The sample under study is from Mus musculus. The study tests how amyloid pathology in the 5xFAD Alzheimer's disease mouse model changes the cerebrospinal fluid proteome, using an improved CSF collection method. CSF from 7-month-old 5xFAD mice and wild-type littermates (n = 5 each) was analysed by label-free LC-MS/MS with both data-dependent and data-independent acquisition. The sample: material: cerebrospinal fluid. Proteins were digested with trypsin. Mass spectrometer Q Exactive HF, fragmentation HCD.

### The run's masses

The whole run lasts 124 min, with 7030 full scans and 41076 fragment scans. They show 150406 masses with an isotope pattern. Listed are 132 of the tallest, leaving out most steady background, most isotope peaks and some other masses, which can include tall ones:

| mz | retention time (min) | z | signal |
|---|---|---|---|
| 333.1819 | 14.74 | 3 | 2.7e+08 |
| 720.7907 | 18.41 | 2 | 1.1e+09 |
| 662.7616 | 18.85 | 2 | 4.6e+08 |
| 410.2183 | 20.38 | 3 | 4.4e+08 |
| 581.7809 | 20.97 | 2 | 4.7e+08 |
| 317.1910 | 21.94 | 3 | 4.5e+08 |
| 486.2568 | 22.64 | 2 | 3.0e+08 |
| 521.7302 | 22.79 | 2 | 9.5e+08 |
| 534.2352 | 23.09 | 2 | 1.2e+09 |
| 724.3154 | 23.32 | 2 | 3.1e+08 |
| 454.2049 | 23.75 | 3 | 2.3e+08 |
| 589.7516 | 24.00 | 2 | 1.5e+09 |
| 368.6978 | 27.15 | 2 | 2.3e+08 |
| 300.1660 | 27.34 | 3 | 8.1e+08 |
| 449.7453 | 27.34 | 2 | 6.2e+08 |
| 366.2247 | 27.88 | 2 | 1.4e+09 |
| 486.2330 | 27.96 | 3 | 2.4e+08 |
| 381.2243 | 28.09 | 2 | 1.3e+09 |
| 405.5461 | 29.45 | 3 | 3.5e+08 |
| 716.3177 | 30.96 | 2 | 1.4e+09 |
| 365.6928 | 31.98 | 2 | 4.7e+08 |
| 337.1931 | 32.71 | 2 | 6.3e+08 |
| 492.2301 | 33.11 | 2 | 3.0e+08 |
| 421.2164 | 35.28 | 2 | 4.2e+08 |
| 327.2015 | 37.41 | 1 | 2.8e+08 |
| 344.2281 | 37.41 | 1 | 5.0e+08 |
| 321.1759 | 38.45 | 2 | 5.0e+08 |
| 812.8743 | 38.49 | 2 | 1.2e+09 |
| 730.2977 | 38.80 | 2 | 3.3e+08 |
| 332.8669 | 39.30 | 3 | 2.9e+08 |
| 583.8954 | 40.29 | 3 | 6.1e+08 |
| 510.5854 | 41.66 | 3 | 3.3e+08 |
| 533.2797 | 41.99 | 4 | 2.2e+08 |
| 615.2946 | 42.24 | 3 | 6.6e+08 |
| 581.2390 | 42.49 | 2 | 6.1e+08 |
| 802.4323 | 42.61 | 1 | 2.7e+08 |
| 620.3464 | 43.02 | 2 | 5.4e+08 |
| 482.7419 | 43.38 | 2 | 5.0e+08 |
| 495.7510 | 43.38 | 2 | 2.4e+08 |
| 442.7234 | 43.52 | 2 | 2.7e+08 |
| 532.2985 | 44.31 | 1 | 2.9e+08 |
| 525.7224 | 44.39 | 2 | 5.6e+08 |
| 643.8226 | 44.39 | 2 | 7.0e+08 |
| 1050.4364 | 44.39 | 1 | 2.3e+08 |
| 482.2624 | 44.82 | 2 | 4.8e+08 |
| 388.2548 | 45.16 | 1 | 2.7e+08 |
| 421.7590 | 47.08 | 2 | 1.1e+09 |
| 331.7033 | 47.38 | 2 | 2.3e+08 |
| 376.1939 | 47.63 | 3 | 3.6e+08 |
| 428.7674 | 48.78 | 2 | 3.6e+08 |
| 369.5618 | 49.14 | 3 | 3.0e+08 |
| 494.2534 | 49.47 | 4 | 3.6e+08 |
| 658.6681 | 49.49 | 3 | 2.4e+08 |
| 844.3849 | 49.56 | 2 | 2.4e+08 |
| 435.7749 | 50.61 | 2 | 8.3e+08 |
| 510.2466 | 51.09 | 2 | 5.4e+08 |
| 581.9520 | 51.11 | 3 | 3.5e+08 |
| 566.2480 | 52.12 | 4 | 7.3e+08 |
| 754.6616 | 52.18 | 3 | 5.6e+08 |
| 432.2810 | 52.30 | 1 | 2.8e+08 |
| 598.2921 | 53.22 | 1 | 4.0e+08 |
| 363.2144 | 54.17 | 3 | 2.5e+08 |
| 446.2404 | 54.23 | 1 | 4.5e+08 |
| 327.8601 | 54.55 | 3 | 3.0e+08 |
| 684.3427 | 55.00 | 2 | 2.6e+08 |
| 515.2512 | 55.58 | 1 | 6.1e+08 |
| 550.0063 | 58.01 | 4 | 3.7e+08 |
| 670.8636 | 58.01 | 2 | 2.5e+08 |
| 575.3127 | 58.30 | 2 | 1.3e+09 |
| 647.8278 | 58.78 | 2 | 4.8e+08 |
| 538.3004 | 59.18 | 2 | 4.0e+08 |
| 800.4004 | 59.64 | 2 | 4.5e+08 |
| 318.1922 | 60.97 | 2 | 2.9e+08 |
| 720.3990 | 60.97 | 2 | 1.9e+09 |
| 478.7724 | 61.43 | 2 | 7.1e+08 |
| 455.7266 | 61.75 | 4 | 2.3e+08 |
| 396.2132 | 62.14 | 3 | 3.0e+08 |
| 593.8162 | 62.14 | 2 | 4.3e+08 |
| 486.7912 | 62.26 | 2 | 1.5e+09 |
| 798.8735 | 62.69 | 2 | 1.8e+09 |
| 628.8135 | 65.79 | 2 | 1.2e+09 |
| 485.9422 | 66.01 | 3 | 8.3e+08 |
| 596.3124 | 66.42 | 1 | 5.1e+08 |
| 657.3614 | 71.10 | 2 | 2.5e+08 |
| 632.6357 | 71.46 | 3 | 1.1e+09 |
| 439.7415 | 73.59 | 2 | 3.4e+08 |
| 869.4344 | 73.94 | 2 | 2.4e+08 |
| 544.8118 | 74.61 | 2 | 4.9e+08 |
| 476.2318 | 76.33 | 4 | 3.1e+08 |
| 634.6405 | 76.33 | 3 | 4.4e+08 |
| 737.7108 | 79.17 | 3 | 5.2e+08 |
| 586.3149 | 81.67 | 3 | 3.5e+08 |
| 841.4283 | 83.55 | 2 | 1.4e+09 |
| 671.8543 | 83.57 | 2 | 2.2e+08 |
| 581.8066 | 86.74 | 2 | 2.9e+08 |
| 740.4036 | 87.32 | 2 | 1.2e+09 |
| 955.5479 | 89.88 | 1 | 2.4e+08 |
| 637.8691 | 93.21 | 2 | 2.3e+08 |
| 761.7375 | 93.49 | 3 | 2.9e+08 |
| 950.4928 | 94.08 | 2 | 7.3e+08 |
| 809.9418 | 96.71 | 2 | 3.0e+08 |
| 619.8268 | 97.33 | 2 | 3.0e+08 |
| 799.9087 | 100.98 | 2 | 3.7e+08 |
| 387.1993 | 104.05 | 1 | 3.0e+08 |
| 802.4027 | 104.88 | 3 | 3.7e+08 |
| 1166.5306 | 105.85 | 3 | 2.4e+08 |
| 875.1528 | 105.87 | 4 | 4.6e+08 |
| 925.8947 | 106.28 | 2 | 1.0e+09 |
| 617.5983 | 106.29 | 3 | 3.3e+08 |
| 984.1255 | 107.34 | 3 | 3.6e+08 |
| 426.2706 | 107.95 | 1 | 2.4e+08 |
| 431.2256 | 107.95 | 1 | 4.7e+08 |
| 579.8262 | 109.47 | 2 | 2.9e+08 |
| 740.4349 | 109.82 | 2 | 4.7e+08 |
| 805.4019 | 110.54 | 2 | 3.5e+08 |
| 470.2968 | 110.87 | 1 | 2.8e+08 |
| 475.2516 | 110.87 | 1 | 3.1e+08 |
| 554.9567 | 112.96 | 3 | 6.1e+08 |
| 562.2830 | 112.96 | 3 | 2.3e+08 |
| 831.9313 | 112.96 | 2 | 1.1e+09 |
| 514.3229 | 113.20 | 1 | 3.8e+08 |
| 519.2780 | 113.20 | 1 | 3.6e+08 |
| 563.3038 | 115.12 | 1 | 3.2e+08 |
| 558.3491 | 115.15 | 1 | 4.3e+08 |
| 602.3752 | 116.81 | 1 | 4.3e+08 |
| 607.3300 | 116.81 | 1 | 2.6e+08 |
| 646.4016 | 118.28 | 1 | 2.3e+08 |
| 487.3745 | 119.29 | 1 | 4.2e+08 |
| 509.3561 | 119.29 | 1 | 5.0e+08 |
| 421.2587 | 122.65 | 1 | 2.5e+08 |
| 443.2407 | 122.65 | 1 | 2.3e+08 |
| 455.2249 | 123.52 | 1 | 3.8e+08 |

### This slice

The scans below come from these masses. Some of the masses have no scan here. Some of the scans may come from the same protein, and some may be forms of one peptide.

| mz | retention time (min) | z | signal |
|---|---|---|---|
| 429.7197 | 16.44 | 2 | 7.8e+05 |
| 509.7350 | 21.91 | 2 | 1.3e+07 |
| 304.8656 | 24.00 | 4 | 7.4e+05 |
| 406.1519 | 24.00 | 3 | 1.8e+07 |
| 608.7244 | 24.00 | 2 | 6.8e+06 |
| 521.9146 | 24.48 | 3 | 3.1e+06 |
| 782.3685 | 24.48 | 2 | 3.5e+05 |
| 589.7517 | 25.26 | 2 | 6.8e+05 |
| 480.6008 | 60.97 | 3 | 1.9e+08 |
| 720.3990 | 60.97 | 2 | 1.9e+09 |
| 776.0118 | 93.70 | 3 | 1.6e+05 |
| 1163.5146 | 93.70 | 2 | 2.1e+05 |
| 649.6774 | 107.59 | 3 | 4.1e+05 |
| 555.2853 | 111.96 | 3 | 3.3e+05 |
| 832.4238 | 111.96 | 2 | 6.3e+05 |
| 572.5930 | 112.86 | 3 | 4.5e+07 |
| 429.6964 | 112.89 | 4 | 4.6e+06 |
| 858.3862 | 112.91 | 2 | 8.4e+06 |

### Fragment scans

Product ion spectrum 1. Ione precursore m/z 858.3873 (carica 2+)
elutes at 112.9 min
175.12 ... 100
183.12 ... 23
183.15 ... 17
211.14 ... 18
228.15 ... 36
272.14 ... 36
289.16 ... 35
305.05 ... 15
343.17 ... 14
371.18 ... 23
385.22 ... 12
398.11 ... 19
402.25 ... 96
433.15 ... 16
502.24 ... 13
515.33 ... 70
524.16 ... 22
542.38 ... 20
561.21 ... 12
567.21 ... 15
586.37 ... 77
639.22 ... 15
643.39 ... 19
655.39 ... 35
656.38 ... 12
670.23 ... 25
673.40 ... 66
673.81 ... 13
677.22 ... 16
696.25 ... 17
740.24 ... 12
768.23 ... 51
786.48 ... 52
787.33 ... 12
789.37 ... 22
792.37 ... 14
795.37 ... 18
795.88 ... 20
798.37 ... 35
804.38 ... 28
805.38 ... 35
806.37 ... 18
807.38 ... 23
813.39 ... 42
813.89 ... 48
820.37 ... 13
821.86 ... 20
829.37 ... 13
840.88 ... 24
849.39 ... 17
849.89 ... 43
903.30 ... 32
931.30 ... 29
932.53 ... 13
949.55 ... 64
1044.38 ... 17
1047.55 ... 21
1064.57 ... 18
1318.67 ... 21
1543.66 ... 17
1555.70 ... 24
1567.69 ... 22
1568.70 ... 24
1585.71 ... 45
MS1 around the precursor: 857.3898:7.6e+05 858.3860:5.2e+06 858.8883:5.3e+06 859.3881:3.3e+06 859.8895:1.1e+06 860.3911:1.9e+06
Best candidate: LPC[+57.0215]VEDYLSAILNR + an iron(III) ion in place of three protons (+52.911 Da) (site open)
Probability correct: 0.90
Interpreted peaks: y1 at 175.12 | y2 at 289.16 | y3 at 402.25 | y4 at 515.33 | y5 at 586.37 | y6 at 673.40 | y7 at 786.48 | y8 at 949.55 | y9 at 1064.57 | b2 at 211.14 | b3 at 371.18 | y2-NH3 at 272.14 | y3-NH3 at 385.22 | y6-H2O at 655.39 | y8-NH3 at 932.53 | y9-NH3 at 1047.55 | a2 at 183.15 | prec-H2O++ at 849.39

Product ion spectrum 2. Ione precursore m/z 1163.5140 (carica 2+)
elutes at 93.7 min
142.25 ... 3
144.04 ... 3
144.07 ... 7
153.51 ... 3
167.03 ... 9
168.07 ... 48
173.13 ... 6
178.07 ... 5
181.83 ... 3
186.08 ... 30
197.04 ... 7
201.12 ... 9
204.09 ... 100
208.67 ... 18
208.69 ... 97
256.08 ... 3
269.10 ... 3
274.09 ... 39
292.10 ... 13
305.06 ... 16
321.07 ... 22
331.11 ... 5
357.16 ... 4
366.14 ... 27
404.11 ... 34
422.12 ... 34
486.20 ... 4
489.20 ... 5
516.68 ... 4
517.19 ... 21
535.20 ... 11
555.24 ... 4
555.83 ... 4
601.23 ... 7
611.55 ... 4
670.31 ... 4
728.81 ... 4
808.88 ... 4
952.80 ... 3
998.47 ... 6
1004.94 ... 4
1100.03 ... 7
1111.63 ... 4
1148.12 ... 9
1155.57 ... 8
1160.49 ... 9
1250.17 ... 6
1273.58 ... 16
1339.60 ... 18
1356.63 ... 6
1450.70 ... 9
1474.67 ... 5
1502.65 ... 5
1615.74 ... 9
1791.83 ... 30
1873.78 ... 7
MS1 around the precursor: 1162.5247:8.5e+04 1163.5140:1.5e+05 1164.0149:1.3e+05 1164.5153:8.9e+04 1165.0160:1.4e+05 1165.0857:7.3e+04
Best candidate: C[+57.0215]C[+57.0215]TLPEDQRLPC[+57.0215]VEDYLSA
Probability correct: 0.90
Interpreted peaks: y12 at 1450.70 | y15 at 1791.83 | b2 at 321.07 | b3 at 422.12 | b4 at 535.20 | b9 at 1160.49 | b10 at 1273.58 | b15 at 1873.78 | b3-H2O at 404.11 | b4-H2O at 517.19 | int. PC[+57.0215]V at 357.16 | int. PC[+57.0215]VE at 486.20 | int. PC[+57.0215]VED at 601.23

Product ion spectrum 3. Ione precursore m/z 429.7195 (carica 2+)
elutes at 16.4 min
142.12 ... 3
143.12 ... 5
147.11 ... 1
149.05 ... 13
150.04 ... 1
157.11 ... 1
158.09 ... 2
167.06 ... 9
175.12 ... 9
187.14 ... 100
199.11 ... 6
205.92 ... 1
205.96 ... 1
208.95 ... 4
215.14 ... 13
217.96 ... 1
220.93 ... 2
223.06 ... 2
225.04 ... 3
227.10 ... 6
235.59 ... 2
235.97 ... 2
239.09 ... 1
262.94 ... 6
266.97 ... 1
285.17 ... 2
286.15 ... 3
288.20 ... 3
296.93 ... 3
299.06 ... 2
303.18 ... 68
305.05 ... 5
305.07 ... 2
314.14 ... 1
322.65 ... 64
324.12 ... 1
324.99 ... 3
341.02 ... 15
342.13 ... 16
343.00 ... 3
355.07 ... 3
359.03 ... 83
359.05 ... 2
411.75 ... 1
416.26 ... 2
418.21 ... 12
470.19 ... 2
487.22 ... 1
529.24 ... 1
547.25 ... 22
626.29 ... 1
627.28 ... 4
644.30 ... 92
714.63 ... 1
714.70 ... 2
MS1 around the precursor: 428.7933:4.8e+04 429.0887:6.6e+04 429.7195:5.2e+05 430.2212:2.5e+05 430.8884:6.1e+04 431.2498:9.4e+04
Best candidate: TLPEDQR
Probability correct: 0.99
Interpreted peaks: y1 at 175.12 | y2 at 303.18 | y3 at 418.21 | y4 at 547.25 | y5 at 644.30 | y5++ at 322.65 | b2 at 215.14 | y1-H2O at 157.11 | y1-NH3 at 158.09 | y2-H2O at 285.17 | y2-NH3 at 286.15 | y4-H2O at 529.24 | y5-H2O at 626.29 | y5-NH3 at 627.28 | y5-NH3++ at 314.14 | a2 at 187.14 | int. PE-CO at 199.11 | int. PE at 227.10 | int. PED-H2O at 324.12 | int. PED at 342.13 | int. PEDQ at 470.19

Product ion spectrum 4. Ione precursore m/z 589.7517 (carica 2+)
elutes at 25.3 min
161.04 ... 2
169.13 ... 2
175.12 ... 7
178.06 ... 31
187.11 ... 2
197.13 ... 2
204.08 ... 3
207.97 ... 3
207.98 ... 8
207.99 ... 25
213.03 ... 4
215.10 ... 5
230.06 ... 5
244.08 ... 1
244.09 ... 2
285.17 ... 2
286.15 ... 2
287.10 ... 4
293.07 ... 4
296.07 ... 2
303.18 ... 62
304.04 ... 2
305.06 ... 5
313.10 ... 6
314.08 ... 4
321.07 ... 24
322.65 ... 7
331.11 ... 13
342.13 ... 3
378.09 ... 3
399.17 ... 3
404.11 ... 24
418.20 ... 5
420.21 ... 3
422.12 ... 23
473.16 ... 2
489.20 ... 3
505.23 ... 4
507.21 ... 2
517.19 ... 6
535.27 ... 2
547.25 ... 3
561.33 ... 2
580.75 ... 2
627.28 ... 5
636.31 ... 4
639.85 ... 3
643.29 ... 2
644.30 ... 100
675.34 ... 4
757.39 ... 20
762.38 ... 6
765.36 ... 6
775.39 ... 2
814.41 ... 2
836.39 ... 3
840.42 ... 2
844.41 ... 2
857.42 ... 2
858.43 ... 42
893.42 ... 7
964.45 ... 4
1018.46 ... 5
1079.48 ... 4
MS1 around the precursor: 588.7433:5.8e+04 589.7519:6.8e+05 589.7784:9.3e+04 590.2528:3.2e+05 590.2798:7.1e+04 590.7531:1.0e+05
Compared with scan 3, the neutral mass is about 320.06 Da heavier. Shared peaks include that scan's y1, y2, y3, y4, y5 and y5++.
Best candidate: C[+57.0215]C[+57.0215]TLPEDQR
Probability correct: 0.99
Interpreted peaks: y1 at 175.12 | y2 at 303.18 | y3 at 418.20 | y4 at 547.25 | y5 at 644.30 | y5++ at 322.65 | y6 at 757.39 | y7 at 858.43 | y8 at 1018.46 | b2 at 321.07 | b3 at 422.12 | y2-H2O at 285.17 | y2-NH3 at 286.15 | y5-NH3 at 627.28 | y7-H2O at 840.42 | b3-H2O at 404.11 | b4-H2O at 517.19 | a2 at 293.07 | prec-H2O++ at 580.75 | int. DQ at 244.09 | int. PED at 342.13

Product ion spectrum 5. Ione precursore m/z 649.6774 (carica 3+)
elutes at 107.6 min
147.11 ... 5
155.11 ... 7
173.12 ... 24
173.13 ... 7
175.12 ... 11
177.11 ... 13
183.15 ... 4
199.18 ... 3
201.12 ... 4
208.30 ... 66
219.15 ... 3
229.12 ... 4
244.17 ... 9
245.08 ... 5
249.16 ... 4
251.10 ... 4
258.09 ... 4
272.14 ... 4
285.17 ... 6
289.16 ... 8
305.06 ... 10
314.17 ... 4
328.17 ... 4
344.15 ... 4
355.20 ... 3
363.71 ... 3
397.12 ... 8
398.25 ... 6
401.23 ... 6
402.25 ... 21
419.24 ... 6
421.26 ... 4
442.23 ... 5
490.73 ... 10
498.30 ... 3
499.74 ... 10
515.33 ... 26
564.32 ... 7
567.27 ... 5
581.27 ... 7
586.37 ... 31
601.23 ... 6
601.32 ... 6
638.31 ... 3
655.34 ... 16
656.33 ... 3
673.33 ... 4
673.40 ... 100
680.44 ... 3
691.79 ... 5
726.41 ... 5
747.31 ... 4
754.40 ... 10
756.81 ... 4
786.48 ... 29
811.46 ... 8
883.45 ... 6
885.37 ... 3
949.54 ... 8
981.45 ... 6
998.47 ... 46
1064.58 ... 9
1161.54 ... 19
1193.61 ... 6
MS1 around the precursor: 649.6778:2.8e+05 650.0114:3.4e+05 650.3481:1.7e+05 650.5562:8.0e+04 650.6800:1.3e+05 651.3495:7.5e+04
Compared with scan 1, this peptide measures about 231.25 Da heavier. Shared peaks include that scan's y2, y3, y4, y5, y6, y7, y8 and y9.
Best candidate: QRLPC[+57.0215]VEDYLSAILNR
Probability correct: 0.99
Interpreted peaks: y1 at 175.12 | y2 at 289.16 | y3 at 402.25 | y4 at 515.33 | y5 at 586.37 | y6 at 673.40 | y7 at 786.48 | y8 at 949.54 | y9 at 1064.58 | y10 at 1193.61 | b2 at 285.17 | b3 at 398.25 | b5 at 655.34 | b5++ at 328.17 | b6 at 754.40 | b7 at 883.45 | b7++ at 442.23 | b8 at 998.47 | b8++ at 499.74 | b9 at 1161.54 | b9++ at 581.27 | y2-NH3 at 272.14 | y4-NH3 at 498.30 | b5-NH3 at 638.31 | b8-NH3 at 981.45 | b8-H2O++ at 490.73 | a6 at 726.41 | int. LS-CO at 173.13 | int. LS at 201.12 | int. VE at 229.12 | int. ED at 245.08 | int. PC[+57.0215] at 258.09 | int. VED at 344.15 | int. PC[+57.0215]VED at 601.23

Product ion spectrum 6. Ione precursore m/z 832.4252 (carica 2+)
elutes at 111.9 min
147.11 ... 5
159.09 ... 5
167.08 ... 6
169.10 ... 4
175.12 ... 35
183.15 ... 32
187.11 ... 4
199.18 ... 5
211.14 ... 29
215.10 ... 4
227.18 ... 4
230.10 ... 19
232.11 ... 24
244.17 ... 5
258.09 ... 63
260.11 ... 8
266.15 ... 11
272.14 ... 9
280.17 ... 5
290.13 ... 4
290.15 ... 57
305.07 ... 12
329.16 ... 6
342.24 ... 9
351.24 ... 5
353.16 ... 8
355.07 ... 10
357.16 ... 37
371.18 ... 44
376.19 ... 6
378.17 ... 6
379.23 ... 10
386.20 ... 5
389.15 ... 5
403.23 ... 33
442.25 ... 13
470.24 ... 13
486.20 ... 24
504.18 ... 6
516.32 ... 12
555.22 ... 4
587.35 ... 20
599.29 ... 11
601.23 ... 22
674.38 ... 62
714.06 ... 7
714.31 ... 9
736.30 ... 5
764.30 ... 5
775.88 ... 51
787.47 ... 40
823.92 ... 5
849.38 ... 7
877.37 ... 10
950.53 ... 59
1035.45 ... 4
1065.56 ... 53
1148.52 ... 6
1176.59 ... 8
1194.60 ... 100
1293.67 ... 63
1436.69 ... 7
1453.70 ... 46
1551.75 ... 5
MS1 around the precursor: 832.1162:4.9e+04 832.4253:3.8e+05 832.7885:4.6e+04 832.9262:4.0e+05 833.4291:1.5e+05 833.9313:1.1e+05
Compared with scan 1, this peptide measures about 51.92 Da lighter. Recurring here: scan 1's b2, b3 and y1.
Best candidate: LPC[+57.0215]VEDYLSAILN[+0.9840]R
Probability correct: 0.99
Interpreted peaks: y1 at 175.12 | y2 at 290.15 | y3 at 403.23 | y4 at 516.32 | y5 at 587.35 | y6 at 674.38 | y7 at 787.47 | y8 at 950.53 | y9 at 1065.56 | y10 at 1194.60 | y11 at 1293.67 | y12 at 1453.70 | y13++ at 775.88 | b2 at 211.14 | b3 at 371.18 | b4 at 470.24 | b5 at 599.29 | b6 at 714.31 | b7 at 877.37 | b10 at 1148.52 | y2-H2O at 272.14 | y3-NH3 at 386.20 | y10-H2O at 1176.59 | y12-NH3 at 1436.69 | b3-H2O at 353.16 | a2 at 183.15 | a4 at 442.25 | a7 at 849.38 | prec-NH3++ at 823.92 | int. IL-CO at 199.18 | int. IL at 227.18 | int. PC[+57.0215]-CO at 230.10 | int. C[+57.0215]V-CO at 232.11 | int. PC[+57.0215] at 258.09 | int. C[+57.0215]V at 260.11 | int. PC[+57.0215]V at 357.16 | int. C[+57.0215]VE at 389.15 | int. PC[+57.0215]VE at 486.20 | int. C[+57.0215]VED at 504.18 | int. PC[+57.0215]VED at 601.23 | int. PC[+57.0215]VEDY at 764.30

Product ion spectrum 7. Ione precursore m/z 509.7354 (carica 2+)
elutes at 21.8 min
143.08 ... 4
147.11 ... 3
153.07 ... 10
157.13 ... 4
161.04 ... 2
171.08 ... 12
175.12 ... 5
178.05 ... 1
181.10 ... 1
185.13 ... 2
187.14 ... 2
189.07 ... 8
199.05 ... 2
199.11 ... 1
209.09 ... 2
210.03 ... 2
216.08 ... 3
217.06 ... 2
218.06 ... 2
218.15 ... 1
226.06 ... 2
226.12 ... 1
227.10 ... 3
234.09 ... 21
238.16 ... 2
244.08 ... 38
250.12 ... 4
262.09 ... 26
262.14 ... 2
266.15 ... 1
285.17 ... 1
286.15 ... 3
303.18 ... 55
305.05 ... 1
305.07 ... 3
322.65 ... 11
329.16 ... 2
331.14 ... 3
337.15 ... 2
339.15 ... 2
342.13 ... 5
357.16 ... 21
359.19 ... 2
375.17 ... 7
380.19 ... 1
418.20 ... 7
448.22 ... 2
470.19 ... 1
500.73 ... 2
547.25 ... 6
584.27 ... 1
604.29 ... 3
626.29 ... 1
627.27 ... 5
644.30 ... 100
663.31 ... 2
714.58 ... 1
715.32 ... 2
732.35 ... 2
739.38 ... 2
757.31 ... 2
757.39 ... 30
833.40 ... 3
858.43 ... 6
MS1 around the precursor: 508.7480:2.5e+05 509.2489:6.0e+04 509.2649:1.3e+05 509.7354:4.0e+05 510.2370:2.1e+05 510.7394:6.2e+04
Against scan 3, the neutral mass is about 160.03 Da heavier. Recurring here: that scan's y1, y2, y3, y4, y5 and y5++. Shifted by that mass: scan 3's b2 to 375.17 (b3 here).
Best candidate: C[+57.0215]TLPEDQR
Probability correct: 0.99
Interpreted peaks: y1 at 175.12 | y2 at 303.18 | y3 at 418.20 | y4 at 547.25 | y5 at 644.30 | y5++ at 322.65 | y6 at 757.39 | y7 at 858.43 | b2 at 262.09 | b3 at 375.17 | y2-H2O at 285.17 | y2-NH3 at 286.15 | y5-H2O at 626.29 | y5-NH3 at 627.27 | y6-H2O at 739.38 | b2-H2O at 244.08 | b3-H2O at 357.16 | a2 at 234.09 | prec-H2O++ at 500.73 | int. PE-CO at 199.11 | int. PE-H2O at 209.09 | int. PE at 227.10 | int. PED at 342.13 | int. PEDQ at 470.19

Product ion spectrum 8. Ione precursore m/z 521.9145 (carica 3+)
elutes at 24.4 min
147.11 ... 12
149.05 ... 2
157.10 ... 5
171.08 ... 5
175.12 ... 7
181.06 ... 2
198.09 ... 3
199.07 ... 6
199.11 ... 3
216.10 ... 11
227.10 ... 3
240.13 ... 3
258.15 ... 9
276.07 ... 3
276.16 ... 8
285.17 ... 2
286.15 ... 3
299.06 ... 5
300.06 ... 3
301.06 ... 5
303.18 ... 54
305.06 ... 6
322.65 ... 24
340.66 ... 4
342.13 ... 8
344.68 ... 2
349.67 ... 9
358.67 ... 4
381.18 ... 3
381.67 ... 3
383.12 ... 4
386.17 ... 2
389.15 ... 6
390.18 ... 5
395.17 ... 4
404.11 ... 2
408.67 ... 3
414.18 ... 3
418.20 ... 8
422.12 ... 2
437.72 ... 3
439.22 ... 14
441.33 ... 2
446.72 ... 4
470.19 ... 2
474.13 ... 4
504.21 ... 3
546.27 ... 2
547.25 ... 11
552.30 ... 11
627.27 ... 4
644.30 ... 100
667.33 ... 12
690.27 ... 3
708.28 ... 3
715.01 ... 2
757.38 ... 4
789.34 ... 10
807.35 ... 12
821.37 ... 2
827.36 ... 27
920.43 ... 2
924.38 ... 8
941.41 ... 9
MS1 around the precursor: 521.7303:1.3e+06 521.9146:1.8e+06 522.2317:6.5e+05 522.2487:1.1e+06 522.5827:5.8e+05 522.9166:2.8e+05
Relative to scan 4, this peptide measures about 385.23 Da heavier. Recurring here: scan 4's y1, y2, y3, y4, y5, y5++ and y6. Shifted by that mass: that scan's b3 to 807.35 (b7 here).
Best candidate: VGTKC[+57.0215]C[+57.0215]TLPEDQR
Probability correct: 0.99
Interpreted peaks: y1 at 175.12 | y2 at 303.18 | y3 at 418.20 | y4 at 547.25 | y5 at 644.30 | y5++ at 322.65 | y6 at 757.38 | b2 at 157.10 | b3 at 258.15 | b5 at 546.27 | b7 at 807.35 | b8 at 920.43 | y2-H2O at 285.17 | y2-NH3 at 286.15 | y5-NH3 at 627.27 | b3-H2O at 240.13 | b7-H2O at 789.34 | b7-H2O++ at 395.17 | int. PE-CO at 199.11 | int. PE at 227.10 | int. PED at 342.13 | int. TKC[+57.0215] at 390.18 | int. C[+57.0215]C[+57.0215]T-H2O at 404.11 | int. C[+57.0215]C[+57.0215]T at 422.12 | int. PEDQ at 470.19
Probable co-eluting peptide: TNC[+57.0215]DLYEK (2+, m/z 521.73): y1 at 147.11 | b2 at 216.10 | y2 at 276.16 | y3 at 439.22 | y4 at 552.30 | y5 at 667.33 | y6 at 827.36 | y7 at 941.41

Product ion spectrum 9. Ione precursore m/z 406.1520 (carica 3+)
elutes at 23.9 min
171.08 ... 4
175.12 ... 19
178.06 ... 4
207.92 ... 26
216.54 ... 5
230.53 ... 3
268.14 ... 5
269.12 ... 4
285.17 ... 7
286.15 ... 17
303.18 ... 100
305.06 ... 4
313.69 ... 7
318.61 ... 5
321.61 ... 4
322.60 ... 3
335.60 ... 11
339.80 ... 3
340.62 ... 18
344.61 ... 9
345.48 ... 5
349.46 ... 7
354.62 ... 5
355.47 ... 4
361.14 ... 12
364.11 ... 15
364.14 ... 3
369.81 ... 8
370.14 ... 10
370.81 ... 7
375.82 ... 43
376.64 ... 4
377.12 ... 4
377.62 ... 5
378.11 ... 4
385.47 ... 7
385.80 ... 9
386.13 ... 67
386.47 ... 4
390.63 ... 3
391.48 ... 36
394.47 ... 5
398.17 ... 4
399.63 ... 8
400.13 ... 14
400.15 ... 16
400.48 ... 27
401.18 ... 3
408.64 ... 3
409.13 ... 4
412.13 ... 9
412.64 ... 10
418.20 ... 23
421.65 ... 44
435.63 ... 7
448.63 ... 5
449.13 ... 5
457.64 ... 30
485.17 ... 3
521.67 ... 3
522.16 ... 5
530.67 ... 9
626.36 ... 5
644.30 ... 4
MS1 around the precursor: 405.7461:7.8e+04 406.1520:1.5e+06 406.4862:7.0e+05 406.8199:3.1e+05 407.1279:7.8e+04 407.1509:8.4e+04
Compared with scan 4, the neutral mass is about 37.95 Da heavier. Recurring here: that scan's y1, y2 and y3.
Best candidate: C[+57.0215]C[+57.0215]TLPEDQR with a calcium ion in place of two protons (+37.947 Da); the site is not settled
Probability correct: 0.90
Interpreted peaks: y1 at 175.12 | y2 at 303.18 | y3 at 418.20 | y6++ at 398.17 | y2-H2O at 285.17 | y2-NH3 at 286.15 | y3-NH3 at 401.18 | prec-H2O+++ at 400.15 | prec-NH3+++ at 400.48

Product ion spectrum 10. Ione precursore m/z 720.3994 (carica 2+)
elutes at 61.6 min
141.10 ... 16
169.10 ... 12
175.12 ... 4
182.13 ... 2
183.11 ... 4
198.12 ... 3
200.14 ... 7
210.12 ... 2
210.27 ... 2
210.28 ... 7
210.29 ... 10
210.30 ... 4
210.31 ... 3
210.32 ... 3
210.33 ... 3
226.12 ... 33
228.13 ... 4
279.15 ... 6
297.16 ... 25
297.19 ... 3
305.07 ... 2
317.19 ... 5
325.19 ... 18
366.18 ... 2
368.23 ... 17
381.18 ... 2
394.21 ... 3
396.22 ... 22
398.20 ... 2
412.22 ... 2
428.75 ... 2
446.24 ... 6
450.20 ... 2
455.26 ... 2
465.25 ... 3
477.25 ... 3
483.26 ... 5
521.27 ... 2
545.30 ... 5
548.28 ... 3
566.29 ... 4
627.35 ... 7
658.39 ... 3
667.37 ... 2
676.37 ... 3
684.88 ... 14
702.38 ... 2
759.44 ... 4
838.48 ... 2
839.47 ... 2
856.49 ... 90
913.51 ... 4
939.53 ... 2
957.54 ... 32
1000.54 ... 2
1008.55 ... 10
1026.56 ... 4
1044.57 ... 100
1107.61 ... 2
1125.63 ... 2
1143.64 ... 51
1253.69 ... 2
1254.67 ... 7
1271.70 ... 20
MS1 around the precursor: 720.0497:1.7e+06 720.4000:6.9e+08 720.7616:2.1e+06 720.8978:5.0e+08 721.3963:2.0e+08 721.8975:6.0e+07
Best candidate: APQVSTPTLVEAAR
Probability correct: 0.99
Interpreted peaks: y1 at 175.12 | y3 at 317.19 | y4 at 446.24 | y5 at 545.30 | y6 at 658.39 | y7 at 759.44 | y8 at 856.49 | y8++ at 428.75 | y9 at 957.54 | y10 at 1044.57 | y11 at 1143.64 | y12 at 1271.70 | y13++ at 684.88 | b2 at 169.10 | b3 at 297.16 | b4 at 396.22 | b5 at 483.26 | y8-H2O at 838.48 | y8-NH3 at 839.47 | y9-H2O at 939.53 | y10-H2O at 1026.56 | y11-H2O at 1125.63 | y12-H2O at 1253.69 | y12-NH3 at 1254.67 | y12-H2O++ at 627.35 | y13-NH3++ at 676.37 | b3-H2O at 279.15 | b5-H2O at 465.25 | b6-H2O at 566.29 | a2 at 141.10 | a4 at 368.23 | a5 at 455.26 | int. PQ-CO at 198.12 | int. QV-CO at 200.14 | int. PQ at 226.12 | int. QV at 228.13 | int. PQV at 325.19 | int. PQVS at 412.22

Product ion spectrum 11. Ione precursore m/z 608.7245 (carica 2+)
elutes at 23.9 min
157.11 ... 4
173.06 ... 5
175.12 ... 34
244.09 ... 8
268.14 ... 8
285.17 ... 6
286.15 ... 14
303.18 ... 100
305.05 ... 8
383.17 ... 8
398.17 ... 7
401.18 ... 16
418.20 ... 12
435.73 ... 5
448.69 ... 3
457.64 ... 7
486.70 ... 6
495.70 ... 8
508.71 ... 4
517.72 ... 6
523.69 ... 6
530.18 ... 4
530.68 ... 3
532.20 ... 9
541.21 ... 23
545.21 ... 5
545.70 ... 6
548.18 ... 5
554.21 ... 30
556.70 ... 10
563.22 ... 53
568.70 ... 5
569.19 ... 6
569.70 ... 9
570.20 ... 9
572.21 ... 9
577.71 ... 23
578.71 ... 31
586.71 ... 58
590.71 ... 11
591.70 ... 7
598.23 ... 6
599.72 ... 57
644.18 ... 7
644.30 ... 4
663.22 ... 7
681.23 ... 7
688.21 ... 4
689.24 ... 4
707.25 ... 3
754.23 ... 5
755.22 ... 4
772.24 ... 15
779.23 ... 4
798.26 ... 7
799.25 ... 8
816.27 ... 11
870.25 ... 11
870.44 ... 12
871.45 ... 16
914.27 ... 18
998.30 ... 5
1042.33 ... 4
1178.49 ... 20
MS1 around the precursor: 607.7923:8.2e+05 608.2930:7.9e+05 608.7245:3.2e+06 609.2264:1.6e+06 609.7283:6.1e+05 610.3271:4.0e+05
The same neutral mass as scan 9, at another charge and at about the same time. Shared peaks include scan 9's y1, y2, y3 and y6++.
Best candidate: C[+57.0215]C[+57.0215]TLPEDQR with a calcium ion in place of two protons (+37.947 Da) (unlocalised)
Probability correct: 0.90
Interpreted peaks: y1 at 175.12 | y2 at 303.18 | y3 at 418.20 | y6++ at 398.17 | y7++ at 448.69 | b6 at 799.25 | b7 at 914.27 | b8 at 1042.33 | y1-H2O at 157.11 | y2-H2O at 285.17 | y2-NH3 at 286.15 | y3-NH3 at 401.18 | prec-H2O++ at 599.72

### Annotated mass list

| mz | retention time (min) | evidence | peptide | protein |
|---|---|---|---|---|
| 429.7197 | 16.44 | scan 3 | TLPEDQR | Alb |
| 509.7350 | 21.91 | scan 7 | C[+57.0215]TLPEDQR | Alb |
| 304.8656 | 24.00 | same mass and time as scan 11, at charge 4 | C[+57.0215]C[+57.0215]TLPEDQR plus a calcium ion in place of two protons (+37.947 Da), site not determined | Alb |
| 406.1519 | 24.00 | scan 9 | C[+57.0215]C[+57.0215]TLPEDQR with a calcium ion in place of two protons (+37.947 Da); the site is not settled | Alb |
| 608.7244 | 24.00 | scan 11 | C[+57.0215]C[+57.0215]TLPEDQR plus a calcium ion in place of two protons (+37.947 Da), site not determined | Alb |
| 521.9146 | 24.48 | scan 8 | VGTKC[+57.0215]C[+57.0215]TLPEDQR | Alb |
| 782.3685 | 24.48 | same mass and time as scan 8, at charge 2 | VGTKC[+57.0215]C[+57.0215]TLPEDQR | Alb |
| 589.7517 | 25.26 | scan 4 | C[+57.0215]C[+57.0215]TLPEDQR | Alb |
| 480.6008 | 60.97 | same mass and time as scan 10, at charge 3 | APQVSTPTLVEAAR | Alb |
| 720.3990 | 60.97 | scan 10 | APQVSTPTLVEAAR | Alb |
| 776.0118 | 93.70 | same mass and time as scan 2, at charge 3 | C[+57.0215]C[+57.0215]TLPEDQRLPC[+57.0215]VEDYLSA | Alb |
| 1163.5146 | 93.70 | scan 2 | C[+57.0215]C[+57.0215]TLPEDQRLPC[+57.0215]VEDYLSA | Alb |
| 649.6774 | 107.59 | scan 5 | QRLPC[+57.0215]VEDYLSAILNR | Alb |
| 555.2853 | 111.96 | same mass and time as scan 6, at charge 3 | LPC[+57.0215]VEDYLSAILN[+0.9840]R | Alb |
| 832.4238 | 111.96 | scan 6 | LPC[+57.0215]VEDYLSAILN[+0.9840]R | Alb |
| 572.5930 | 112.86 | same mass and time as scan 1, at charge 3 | LPC[+57.0215]VEDYLSAILNR + an iron(III) ion in place of three protons (+52.911 Da) (site open) | Alb |
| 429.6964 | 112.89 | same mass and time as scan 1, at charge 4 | LPC[+57.0215]VEDYLSAILNR plus an iron(III) ion in place of three protons (+52.911 Da), site not determined | Alb |
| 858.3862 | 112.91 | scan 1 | LPC[+57.0215]VEDYLSAILNR with an iron(III) ion in place of three protons (+52.911 Da); the site is not settled | Alb |

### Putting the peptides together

- Scans 1, 2, 3, 4, 5, 6, 7, 8, 9, 10 and 11: 8 peptides of Albumin (Alb, P07724). These scans cover residues 439-452 and 457-483 of its 608 residues.